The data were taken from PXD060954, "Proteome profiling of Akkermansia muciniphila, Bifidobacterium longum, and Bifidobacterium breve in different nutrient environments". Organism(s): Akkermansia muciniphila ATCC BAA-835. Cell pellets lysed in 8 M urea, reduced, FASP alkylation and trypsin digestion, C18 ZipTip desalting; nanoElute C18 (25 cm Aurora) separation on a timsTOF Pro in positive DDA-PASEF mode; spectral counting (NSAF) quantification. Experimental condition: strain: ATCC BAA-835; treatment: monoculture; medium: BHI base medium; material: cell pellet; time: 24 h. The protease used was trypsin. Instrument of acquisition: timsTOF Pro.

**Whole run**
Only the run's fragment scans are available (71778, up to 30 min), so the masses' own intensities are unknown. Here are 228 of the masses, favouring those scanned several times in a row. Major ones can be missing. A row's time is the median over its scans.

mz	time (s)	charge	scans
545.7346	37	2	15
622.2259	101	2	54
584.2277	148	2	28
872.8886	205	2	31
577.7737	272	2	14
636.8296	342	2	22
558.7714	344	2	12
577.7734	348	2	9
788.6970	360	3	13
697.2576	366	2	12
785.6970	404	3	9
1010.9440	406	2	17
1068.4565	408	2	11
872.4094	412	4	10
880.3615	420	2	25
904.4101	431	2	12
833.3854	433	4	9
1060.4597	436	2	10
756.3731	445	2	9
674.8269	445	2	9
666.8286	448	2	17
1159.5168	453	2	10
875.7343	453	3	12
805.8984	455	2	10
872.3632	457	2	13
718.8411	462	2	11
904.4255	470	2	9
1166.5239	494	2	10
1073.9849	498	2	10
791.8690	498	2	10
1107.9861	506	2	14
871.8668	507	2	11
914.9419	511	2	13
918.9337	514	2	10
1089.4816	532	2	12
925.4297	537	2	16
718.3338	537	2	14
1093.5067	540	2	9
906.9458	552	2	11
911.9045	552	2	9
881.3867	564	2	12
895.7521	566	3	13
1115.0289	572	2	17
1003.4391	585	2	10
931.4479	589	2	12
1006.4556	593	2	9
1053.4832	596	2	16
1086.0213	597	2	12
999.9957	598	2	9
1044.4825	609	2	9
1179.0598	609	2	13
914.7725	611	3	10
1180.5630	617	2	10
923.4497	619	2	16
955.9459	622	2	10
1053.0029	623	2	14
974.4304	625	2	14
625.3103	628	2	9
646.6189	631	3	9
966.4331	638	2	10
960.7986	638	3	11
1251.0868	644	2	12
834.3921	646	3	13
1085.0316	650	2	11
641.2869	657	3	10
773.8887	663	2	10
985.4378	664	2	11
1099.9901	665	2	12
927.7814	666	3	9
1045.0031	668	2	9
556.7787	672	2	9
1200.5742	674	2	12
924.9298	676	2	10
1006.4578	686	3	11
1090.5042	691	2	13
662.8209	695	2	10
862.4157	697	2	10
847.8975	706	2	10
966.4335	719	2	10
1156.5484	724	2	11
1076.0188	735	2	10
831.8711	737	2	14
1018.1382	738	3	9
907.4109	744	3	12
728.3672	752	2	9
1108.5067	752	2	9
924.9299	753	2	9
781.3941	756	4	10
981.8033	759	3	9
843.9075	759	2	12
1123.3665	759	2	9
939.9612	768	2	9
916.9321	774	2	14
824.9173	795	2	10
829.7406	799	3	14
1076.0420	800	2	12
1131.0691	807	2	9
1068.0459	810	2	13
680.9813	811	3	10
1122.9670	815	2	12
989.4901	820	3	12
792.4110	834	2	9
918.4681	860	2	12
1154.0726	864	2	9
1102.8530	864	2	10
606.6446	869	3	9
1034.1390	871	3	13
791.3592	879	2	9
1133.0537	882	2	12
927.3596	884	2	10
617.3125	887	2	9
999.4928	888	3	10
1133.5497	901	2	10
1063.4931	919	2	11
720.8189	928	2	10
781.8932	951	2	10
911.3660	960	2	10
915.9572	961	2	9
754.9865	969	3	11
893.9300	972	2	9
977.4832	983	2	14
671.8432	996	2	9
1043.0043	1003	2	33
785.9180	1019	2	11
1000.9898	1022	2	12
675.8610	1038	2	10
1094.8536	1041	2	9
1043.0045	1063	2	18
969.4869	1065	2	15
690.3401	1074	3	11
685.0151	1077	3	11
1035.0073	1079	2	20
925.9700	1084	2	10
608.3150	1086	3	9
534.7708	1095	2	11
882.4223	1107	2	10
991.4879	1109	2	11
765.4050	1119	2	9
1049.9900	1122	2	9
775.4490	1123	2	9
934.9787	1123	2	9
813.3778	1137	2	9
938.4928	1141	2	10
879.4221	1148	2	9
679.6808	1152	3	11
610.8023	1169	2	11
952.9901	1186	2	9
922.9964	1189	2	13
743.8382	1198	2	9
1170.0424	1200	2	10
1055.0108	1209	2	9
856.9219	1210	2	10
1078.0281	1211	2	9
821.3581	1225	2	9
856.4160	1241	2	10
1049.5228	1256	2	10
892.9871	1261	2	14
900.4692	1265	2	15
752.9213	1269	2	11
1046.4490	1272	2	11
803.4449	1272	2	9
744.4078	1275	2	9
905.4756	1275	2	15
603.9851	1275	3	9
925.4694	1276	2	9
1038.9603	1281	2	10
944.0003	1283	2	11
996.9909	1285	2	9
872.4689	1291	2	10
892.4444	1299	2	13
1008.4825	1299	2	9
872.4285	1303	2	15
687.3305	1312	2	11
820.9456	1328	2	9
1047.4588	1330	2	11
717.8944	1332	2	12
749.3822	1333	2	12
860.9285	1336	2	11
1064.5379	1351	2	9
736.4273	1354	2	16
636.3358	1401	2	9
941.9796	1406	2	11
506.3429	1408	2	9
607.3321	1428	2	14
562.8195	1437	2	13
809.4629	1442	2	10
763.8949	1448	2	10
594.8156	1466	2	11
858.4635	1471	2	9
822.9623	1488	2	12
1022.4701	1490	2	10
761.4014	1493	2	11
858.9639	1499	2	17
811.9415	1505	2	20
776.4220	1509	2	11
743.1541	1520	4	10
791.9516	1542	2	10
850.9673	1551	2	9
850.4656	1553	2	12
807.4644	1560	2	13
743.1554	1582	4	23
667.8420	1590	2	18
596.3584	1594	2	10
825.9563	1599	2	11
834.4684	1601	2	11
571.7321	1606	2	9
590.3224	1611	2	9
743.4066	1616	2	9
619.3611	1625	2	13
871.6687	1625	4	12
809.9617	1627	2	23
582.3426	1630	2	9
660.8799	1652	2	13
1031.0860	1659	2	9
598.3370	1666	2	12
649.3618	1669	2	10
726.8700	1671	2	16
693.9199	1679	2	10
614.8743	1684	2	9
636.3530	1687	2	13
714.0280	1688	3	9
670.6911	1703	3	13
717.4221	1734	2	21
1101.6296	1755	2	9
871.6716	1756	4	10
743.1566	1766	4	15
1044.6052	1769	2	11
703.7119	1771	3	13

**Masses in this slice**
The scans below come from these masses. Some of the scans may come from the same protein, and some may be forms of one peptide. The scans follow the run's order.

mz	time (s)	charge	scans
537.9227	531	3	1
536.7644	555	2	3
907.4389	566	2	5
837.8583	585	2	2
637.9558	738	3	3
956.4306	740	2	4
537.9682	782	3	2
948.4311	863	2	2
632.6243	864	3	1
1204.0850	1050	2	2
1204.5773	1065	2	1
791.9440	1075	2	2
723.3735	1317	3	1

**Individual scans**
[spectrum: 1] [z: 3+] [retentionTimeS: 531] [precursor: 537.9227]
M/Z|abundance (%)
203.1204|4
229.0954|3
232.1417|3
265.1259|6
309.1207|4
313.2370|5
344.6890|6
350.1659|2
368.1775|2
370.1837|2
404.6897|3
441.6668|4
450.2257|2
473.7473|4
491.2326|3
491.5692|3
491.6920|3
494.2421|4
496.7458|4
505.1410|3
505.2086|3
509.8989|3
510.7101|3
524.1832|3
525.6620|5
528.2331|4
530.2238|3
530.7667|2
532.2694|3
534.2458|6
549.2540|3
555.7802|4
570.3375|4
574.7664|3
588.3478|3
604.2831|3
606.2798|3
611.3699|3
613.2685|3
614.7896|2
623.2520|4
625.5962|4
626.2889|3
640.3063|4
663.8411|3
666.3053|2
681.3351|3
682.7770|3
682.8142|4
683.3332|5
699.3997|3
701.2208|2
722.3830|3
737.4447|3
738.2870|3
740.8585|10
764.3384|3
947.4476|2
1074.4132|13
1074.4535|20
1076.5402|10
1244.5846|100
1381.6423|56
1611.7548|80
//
Peak identities: 344.6890: y5^2, 1244.5846: y10, 1381.6423: y11, 740.8585: y12^2, 494.2421: y12^3, 368.1775: b3, 682.8142: y11-17^2, 350.1659: b3-18, 203.1204: a2, 1611.7548: precursor
ID: MVHPDSQELDRER 80%; alternatively other 20%
Source protein: SecDF P1 head subdomain domain-containing protein (Amuc_2142, B2UPS2), if the peptide is right

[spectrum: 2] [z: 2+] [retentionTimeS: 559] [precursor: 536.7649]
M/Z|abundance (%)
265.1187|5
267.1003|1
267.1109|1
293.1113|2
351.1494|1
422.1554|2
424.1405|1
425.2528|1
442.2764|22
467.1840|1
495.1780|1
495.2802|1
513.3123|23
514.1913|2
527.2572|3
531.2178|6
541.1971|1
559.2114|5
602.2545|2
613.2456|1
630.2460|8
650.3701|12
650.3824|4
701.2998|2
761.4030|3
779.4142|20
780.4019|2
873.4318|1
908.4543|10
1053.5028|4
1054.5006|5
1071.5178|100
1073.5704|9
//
Peak identities: none made
ID: unassigned

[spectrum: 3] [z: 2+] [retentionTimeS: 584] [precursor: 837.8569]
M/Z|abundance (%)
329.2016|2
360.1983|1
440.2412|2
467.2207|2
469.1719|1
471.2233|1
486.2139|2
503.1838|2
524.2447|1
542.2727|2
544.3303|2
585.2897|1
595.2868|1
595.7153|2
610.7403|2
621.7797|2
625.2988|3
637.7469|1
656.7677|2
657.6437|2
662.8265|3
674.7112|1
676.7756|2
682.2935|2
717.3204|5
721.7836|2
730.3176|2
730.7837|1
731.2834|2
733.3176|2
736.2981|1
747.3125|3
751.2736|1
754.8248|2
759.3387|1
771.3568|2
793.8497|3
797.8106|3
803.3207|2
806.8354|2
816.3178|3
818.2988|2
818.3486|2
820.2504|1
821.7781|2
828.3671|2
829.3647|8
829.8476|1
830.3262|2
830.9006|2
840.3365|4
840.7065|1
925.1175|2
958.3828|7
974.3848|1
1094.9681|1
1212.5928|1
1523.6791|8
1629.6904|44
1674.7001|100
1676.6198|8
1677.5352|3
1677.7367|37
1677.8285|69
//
Peak identities: none made
ID: no reliable match

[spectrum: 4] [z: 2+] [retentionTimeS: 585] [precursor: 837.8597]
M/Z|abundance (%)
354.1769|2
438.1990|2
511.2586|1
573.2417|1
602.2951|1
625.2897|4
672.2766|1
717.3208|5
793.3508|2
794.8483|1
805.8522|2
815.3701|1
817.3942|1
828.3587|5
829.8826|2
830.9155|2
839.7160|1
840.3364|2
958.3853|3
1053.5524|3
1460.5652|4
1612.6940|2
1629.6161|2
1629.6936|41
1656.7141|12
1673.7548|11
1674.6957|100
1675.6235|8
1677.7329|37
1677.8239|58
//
Peak identities: 573.2417: y5, 958.3853: y8, 1460.5652: y12, 602.2951: b5, 717.3208: b6, 1674.6957: precursor
ID: TIHSYDPC[Carbamidomethyl]QSC[Carbamidomethyl]AVH 60%; alternatively other 40%
Source protein: Nickel-dependent hydrogenase large subunit (Amuc_2129, B2UPR0), if the peptide is right

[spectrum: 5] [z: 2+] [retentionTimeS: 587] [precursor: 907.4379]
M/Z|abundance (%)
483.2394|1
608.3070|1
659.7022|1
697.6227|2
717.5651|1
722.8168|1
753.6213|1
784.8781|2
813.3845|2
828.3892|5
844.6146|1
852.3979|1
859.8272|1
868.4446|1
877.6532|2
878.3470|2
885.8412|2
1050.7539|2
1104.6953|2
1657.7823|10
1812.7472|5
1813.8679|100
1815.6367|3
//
Peak identities: none made
ID: not identified

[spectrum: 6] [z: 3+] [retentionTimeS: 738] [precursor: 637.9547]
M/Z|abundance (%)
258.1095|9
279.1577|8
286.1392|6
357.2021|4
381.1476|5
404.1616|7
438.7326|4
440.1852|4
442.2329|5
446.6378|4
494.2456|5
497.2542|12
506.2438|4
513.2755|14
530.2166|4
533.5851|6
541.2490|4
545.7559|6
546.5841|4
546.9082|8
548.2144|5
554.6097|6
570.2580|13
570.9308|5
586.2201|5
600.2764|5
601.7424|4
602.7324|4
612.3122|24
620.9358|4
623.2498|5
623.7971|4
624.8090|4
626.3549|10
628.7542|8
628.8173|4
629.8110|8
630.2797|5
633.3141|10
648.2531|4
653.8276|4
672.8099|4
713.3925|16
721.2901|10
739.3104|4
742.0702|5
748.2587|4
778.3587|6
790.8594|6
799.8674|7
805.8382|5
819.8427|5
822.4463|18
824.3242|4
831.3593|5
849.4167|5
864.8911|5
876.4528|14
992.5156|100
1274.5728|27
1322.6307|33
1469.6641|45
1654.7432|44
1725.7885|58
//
Peak identities: 442.2329: y4, 513.2755: y5, 626.3549: y6, 713.3925: y7, 357.2021: y7^2, 876.4528: y8, 438.7326: y8^2, 633.3141: y11^2, 1322.6307: y12, 1469.6641: y13, 1654.7432: y15, 1725.7885: y16, 258.1095: b3, 494.2456: y9-18^2, 624.8090: y11-17^2, 790.8594: y14-17^2
ID: DAAGQM[Oxidation]GPYEYSLAHTGK 99%
Source protein: Nickel-dependent hydrogenase large subunit (Amuc_2129, B2UPR0)

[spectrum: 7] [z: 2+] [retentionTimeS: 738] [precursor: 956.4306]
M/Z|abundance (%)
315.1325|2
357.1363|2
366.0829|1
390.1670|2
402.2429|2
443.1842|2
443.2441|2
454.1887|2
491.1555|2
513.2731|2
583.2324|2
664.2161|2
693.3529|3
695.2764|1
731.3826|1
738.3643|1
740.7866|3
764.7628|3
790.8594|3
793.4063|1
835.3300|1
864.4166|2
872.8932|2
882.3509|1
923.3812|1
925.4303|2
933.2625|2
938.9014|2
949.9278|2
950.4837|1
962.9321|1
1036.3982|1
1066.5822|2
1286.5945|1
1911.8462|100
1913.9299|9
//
Peak identities: 513.2731: y5, 315.1325: b4, 443.1842: b5, 1036.3982: b10, 790.8594: y14-17^2, 1911.8462: precursor
ID: DAAGQM[Oxidation]GPYEYSLAHTGK 60%; alternatively other 40%
Source protein: Nickel-dependent hydrogenase large subunit (Amuc_2129, B2UPR0), if the peptide is right

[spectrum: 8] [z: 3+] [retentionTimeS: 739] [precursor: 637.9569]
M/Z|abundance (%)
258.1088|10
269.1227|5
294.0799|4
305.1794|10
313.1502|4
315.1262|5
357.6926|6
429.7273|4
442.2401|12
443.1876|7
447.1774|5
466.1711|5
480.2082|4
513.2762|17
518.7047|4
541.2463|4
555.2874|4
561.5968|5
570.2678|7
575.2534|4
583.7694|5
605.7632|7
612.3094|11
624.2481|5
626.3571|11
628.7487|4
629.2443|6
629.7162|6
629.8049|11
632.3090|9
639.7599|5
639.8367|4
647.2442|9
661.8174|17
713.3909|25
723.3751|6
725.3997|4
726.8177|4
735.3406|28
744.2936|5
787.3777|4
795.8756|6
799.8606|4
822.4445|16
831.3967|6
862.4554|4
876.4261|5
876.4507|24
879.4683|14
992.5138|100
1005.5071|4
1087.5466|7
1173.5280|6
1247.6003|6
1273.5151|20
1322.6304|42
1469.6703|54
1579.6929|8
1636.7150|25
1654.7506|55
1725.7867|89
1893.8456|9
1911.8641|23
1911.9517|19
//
The same precursor as scan 6 and at about the same time. The peaks in common include that scan's y5, y6, y7, y8, y12, y13, y15 and y16.
Peak identities: 305.1794: y3, 442.2401: y4, 513.2762: y5, 626.3571: y6, 713.3909: y7, 876.4507: y8, 1005.5071: y9, 1322.6304: y12, 661.8174: y12^2, 1469.6703: y13, 735.3406: y13^2, 1654.7506: y15, 1725.7867: y16, 258.1088: b3, 315.1262: b4, 443.1876: b5, 647.2442: b7, 744.2936: b8, 429.7273: y8-18^2, 1247.6003: y11-18, 726.8177: y13-17^2, 1579.6929: y14-18, 1636.7150: y15-18, 629.2443: b7-18
ID: DAAGQM[Oxidation]GPYEYSLAHTGK 99%
Source protein: Nickel-dependent hydrogenase large subunit (Amuc_2129, B2UPR0)

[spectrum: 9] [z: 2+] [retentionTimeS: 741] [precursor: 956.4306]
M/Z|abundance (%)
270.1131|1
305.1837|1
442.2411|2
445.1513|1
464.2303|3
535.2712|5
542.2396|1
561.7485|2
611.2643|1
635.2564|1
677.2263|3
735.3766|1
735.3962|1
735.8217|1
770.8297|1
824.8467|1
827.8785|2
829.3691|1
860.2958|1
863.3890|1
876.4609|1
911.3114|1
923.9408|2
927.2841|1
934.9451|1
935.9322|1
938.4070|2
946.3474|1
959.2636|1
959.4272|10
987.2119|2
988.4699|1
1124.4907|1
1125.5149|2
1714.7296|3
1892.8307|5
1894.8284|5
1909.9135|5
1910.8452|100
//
Same neutral mass as scan 8, in a different charge state and at about the same time. Shared peaks include scan 8's y3, y4 and y8.
Peak identities: 305.1837: y3, 442.2411: y4, 876.4609: y8, 827.8785: y15^2, 863.3890: y16^2, 988.4699: y9-17
ID: DAAGQM[Oxidation]GPYEYSLAHTGK 90%
Source protein: Nickel-dependent hydrogenase large subunit (Amuc_2129, B2UPR0)

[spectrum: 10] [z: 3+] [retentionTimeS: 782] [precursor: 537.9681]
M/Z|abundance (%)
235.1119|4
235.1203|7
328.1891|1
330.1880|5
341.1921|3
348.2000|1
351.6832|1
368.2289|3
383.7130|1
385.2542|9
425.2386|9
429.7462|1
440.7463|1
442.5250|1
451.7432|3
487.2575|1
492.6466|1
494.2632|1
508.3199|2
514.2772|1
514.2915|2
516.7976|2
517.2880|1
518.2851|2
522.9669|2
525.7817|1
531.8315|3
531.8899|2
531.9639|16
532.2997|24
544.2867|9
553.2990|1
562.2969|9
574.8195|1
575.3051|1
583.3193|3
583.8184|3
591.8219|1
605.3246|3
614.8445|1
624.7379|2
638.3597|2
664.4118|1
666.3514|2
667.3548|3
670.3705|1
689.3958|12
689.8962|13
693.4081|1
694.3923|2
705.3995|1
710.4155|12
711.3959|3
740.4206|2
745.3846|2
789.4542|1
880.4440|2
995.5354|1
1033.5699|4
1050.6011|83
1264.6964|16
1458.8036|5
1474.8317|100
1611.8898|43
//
Peak identities: 385.2542: y3, 514.2915: y4, 710.4155: y6, 1050.6011: y9, 583.3193: y10^2, 1264.6964: y11, 689.3958: y12^2, 1474.8317: y13, 235.1203: b2, 348.2000: b3, 562.2969: b5, 451.7432: b8^2, 368.2289: y3-17, 1033.5699: y9-17, 516.7976: y9-18^2, 517.2880: y9-17^2, 330.1880: b3-18, 544.2867: b5-18, 605.3246: b11-18^2, 531.9639: precursor-18^3, 1611.8898: precursor, 341.1921: int. PSR, 425.2386: int. PLVD, 666.3514: int. PSRPVE, 532.2997: precursor-18^3 iso1, 583.8184: y10^2 iso1, 689.8962: y12^2 iso1
ID: HPLVDPSRPVEPLR 99%
Source protein: Nickel-dependent hydrogenase large subunit (Amuc_2129, B2UPR0)

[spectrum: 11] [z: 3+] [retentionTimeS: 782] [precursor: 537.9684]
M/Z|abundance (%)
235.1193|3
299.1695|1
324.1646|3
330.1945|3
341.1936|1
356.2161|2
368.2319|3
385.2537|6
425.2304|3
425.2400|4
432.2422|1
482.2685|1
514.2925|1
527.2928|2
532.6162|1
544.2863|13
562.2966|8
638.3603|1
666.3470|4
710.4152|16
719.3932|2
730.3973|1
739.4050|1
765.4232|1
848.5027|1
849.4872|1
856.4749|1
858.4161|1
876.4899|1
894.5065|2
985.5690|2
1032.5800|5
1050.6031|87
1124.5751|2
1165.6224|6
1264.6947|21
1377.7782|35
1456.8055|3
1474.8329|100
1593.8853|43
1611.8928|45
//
The same precursor as scan 10 and at about the same time. The peaks in common include that scan's b2, b5, y3, y4, y6, y9, y11 and y13.
Peak identities: 385.2537: y3, 514.2925: y4, 710.4152: y6, 1050.6031: y9, 1165.6224: y10, 1264.6947: y11, 1377.7782: y12, 1474.8329: y13, 235.1193: b2, 562.2966: b5, 719.3932: b13^2, 368.2319: y3-17, 848.5027: y7-18, 849.4872: y7-17, 1032.5800: y9-18, 1456.8055: y13-18, 330.1945: b3-18, 544.2863: b5-18, 1611.8928: precursor, 341.1936: int. PSR, 425.2400: int. PLVD, 482.2685: int. RPVE
ID: HPLVDPSRPVEPLR 99%
Source protein: Nickel-dependent hydrogenase large subunit (Amuc_2129, B2UPR0)

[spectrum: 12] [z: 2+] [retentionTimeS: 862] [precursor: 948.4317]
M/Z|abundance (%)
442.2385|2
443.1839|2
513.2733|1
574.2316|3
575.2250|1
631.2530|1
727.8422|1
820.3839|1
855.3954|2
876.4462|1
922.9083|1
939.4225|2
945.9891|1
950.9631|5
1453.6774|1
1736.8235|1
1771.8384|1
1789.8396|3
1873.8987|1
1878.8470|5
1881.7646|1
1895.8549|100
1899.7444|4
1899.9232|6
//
Against scan 6, this peptide measures about 15.99 Da lighter. Recurring here: that scan's y4, y5 and y8. Shifted by that mass: scan 6's y13 to 1453.6774.
Peak identities: 442.2385: y4, 513.2733: y5, 876.4462: y8, 1453.6774: y13, 855.3954: y16^2, 443.1839: b5, 574.2316: b6, 631.2530: b7, 939.4225: precursor-18^2, 1895.8549: precursor
ID: DAAGQMGPYEYSLAHTGK 90%
Source protein: Nickel-dependent hydrogenase large subunit (Amuc_2129, B2UPR0)

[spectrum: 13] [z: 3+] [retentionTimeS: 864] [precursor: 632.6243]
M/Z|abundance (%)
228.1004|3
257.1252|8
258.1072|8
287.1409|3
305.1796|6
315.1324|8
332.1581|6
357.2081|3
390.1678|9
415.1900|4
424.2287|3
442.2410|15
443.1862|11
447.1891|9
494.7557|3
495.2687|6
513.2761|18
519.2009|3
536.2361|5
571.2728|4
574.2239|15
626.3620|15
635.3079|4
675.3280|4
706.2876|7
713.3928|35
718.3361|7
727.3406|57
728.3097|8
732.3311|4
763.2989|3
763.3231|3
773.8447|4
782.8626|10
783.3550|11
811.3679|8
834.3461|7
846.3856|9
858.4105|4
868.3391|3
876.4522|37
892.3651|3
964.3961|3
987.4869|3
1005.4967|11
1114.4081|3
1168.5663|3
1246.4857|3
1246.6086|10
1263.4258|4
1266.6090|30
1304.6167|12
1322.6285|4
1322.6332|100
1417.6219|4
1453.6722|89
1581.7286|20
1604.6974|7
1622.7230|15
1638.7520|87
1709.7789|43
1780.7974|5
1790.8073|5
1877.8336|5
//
The same neutral mass as scan 12, at another charge and at about the same time. Recurring here: that scan's b5, b6, y4, y5, y8 and y13.
Peak identities: 305.1796: y3, 442.2410: y4, 513.2761: y5, 626.3620: y6, 713.3928: y7, 876.4522: y8, 1005.4967: y9, 1168.5663: y10, 1322.6332: y12, 1453.6722: y13, 727.3406: y13^2, 1581.7286: y14, 1638.7520: y15, 1709.7789: y16, 258.1072: b3, 315.1324: b4, 443.1862: b5, 574.2239: b6, 728.3097: b8, 424.2287: y4-18, 495.2687: y5-18, 987.4869: y9-18, 1304.6167: y12-18, 718.3361: y13-18^2, 782.8626: y14-17^2, 811.3679: y15-17^2, 846.3856: y16-18^2, 415.1900: a5, 257.1252: int. AGQ, 390.1678: int. PYE, 447.1891: int. GPYE
ID: DAAGQMGPYEYSLAHTGK 99%
Source protein: Nickel-dependent hydrogenase large subunit (Amuc_2129, B2UPR0)

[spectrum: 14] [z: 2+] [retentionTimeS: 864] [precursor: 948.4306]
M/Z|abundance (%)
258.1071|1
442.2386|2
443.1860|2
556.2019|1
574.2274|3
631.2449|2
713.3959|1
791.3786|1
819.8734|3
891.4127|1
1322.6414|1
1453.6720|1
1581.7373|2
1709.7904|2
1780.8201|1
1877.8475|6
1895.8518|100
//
The same precursor as scan 12 and at about the same time. The peaks in common include scan 12's b5, b6, b7, y4 and y13.
Peak identities: 442.2386: y4, 713.3959: y7, 1322.6414: y12, 1453.6720: y13, 1581.7373: y14, 791.3786: y14^2, 819.8734: y15^2, 1709.7904: y16, 1780.8201: y17, 258.1071: b3, 443.1860: b5, 574.2274: b6, 631.2449: b7, 1895.8518: precursor
ID: DAAGQMGPYEYSLAHTGK 99%
Source protein: Nickel-dependent hydrogenase large subunit (Amuc_2129, B2UPR0)

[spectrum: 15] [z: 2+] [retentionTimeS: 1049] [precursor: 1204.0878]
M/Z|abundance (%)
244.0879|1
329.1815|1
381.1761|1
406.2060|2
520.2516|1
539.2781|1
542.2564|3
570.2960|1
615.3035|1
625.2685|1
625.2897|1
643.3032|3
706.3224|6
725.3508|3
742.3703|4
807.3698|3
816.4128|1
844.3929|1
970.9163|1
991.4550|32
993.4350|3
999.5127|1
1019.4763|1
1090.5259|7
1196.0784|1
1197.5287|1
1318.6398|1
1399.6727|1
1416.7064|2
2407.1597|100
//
Peak identities: 406.2060: y4, 520.2516: y5, 706.3224: y6, 807.3698: y7, 991.4550: y9, 1090.5259: y10, 542.2564: b5, 643.3032: b6, 742.3703: b7, 1019.4763: b9, 1416.7064: b13, 625.2897: b6-18, 725.3508: b7-17, 1399.6727: b13-17, 329.1815: a3, 615.3035: a6, 2407.1597: precursor
ID: IENGQTVNYQAVVPSTWNSSGR 90%
Source protein: Nickel-dependent hydrogenase large subunit (Amuc_2129, B2UPR0)

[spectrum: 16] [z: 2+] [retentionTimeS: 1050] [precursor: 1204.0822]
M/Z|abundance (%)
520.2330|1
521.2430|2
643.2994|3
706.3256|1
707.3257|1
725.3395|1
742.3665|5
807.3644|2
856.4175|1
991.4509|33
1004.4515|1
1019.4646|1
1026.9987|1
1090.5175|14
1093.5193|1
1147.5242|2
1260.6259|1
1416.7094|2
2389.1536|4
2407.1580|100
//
Same precursor as scan 15 and at about the same time. Recurring here: that scan's b6, b7, b9, b13, y6, y7, y9 and y10.
Peak identities: 520.2330: y5, 706.3256: y6, 807.3644: y7, 991.4509: y9, 1090.5175: y10, 1260.6259: y12, 643.2994: b6, 742.3665: b7, 856.4175: b8, 1019.4646: b9, 1147.5242: b10, 1416.7094: b13, 725.3395: b7-17, 2407.1580: precursor
ID: IENGQTVNYQAVVPSTWNSSGR 90%
Source protein: Nickel-dependent hydrogenase large subunit (Amuc_2129, B2UPR0)

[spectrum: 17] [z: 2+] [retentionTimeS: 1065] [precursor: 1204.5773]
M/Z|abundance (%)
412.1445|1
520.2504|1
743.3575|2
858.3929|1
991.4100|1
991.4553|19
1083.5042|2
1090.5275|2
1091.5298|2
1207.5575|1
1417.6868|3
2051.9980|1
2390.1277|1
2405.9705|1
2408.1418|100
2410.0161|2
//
Against scan 15, the neutral mass is about 0.98 Da heavier. Recurring here: that scan's y5, y9 and y10. Shifted by that mass: scan 15's b7 to 743.3575, b13 to 1417.6868.
Peak identities: 520.2504: y5, 991.4553: y9, 1090.5275: y10, 1083.5042: y20^2, 743.3575: b7, 1417.6868: b13, 2408.1418: precursor, 1091.5298: y10 iso1
ID: IEN[Deamidated]GQTVNYQAVVPSTWNSSGR 55%; alternatively other 45%
Source protein: Nickel-dependent hydrogenase large subunit (Amuc_2129, B2UPR0), if the peptide is right

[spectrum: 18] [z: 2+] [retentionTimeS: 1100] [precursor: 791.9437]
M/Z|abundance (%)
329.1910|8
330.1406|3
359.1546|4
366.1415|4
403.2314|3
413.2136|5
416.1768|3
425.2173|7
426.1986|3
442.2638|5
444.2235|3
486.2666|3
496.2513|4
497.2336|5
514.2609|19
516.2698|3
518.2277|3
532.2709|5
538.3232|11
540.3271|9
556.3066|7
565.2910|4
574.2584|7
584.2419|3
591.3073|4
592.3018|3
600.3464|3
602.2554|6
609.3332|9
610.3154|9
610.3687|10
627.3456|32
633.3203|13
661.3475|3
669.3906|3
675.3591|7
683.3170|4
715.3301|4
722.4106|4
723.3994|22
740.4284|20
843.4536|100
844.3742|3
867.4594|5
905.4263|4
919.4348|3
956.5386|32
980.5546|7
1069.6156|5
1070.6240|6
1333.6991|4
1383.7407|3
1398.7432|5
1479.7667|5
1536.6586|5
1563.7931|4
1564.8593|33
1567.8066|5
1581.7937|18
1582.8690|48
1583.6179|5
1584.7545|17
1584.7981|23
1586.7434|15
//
Peak identities: 403.2314: y3, 532.2709: y4, 633.3203: y5, 843.4536: y7, 956.5386: y8, 1069.6156: y9, 1398.7432: y12, 413.2136: b4, 514.2609: b5, 627.3456: b6, 740.4284: b7, 496.2513: b5-18, 497.2336: b5-17, 609.3332: b6-18, 610.3154: b6-17, 722.4106: b7-18, 723.3994: b7-17, 486.2666: a5, 1582.8690: precursor, 330.1406: int. NNT, 442.2638: int. NTLL, 1070.6240: y9 iso1
ID: AINNTLLPLTEQQK 99%
Source protein: SecDF P1 head subdomain domain-containing protein (Amuc_2142, B2UPS2)
Probably co-isolated: TEQGWLEQAPLPGR, 2+, precursor 791.40. Ions: 329.1910: y3, 359.1546: b3, 416.1768: b4, 602.2554: b5, 610.3687: y6, 980.5546: y9

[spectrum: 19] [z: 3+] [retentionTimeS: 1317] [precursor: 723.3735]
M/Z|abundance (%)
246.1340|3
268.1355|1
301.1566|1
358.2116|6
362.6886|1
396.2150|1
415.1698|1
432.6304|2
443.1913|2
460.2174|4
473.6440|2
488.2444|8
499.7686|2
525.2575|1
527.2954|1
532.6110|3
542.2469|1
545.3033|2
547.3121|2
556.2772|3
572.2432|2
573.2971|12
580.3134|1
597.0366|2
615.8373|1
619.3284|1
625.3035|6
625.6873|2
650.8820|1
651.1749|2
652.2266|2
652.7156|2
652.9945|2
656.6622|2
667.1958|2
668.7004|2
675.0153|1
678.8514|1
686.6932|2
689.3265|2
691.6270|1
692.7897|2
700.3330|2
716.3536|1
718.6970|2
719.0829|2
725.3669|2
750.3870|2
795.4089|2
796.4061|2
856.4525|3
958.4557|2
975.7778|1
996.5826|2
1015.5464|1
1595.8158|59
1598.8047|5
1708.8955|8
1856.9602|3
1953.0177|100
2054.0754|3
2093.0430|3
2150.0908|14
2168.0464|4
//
Peak identities: 488.2444: y4, 625.3035: y5, 362.6886: y6^2, 795.4089: y7, 1595.8158: y14, 1708.8955: y15, 619.3284: y16^3, 1953.0177: y17, 2054.0754: y18, 460.2174: b4, 573.2971: b5, 443.1913: b4-17, 556.2772: b5-17, 545.3033: a5, 358.2116: int. PFI
ID: NTPFIPQDLALYAVHPESR 99%
Source protein: SecDF P1 head subdomain domain-containing protein (Amuc_2142, B2UPS2)

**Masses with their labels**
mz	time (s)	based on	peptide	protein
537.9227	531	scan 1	MVHPDSQELDRER (uncertain)	SecDF P1 head subdomain domain-containing protein (B2UPS2), if the peptide is right
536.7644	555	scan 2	unlabelled	-
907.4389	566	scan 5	unlabelled	-
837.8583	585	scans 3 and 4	TIHSYDPC[Carbamidomethyl]QSC[Carbamidomethyl]AVH (uncertain)	Nickel-dependent hydrogenase large subunit (B2UPR0), if the peptide is right
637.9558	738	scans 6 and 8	DAAGQM[Oxidation]GPYEYSLAHTGK	Nickel-dependent hydrogenase large subunit (B2UPR0)
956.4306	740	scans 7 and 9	DAAGQM[Oxidation]GPYEYSLAHTGK	Nickel-dependent hydrogenase large subunit (B2UPR0)
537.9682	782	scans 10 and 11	HPLVDPSRPVEPLR	Nickel-dependent hydrogenase large subunit (B2UPR0)
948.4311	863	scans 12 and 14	DAAGQMGPYEYSLAHTGK	Nickel-dependent hydrogenase large subunit (B2UPR0)
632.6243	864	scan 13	DAAGQMGPYEYSLAHTGK	Nickel-dependent hydrogenase large subunit (B2UPR0)
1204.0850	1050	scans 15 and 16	IENGQTVNYQAVVPSTWNSSGR	Nickel-dependent hydrogenase large subunit (B2UPR0)
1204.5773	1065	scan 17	IEN[Deamidated]GQTVNYQAVVPSTWNSSGR (uncertain)	Nickel-dependent hydrogenase large subunit (B2UPR0), if the peptide is right
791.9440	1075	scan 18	AINNTLLPLTEQQK	SecDF P1 head subdomain domain-containing protein (B2UPS2)
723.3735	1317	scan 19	NTPFIPQDLALYAVHPESR	SecDF P1 head subdomain domain-containing protein (B2UPS2)

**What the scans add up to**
- Scans 6, 8, 9, 10, 11, 12, 13, 14, 15 and 16: 3 peptides of Nickel-dependent hydrogenase large subunit (Amuc_2129, B2UPR0). These scans cover residues 503-556 of its 585 residues. Scans 4, 7 and 17 may belong here too.
- Scans 18 and 19: 2 peptides of SecDF P1 head subdomain domain-containing protein (Amuc_2142, B2UPS2). These scans cover residues 140-158 and 281-294 of its 494 residues. Scan 1 may belong here too.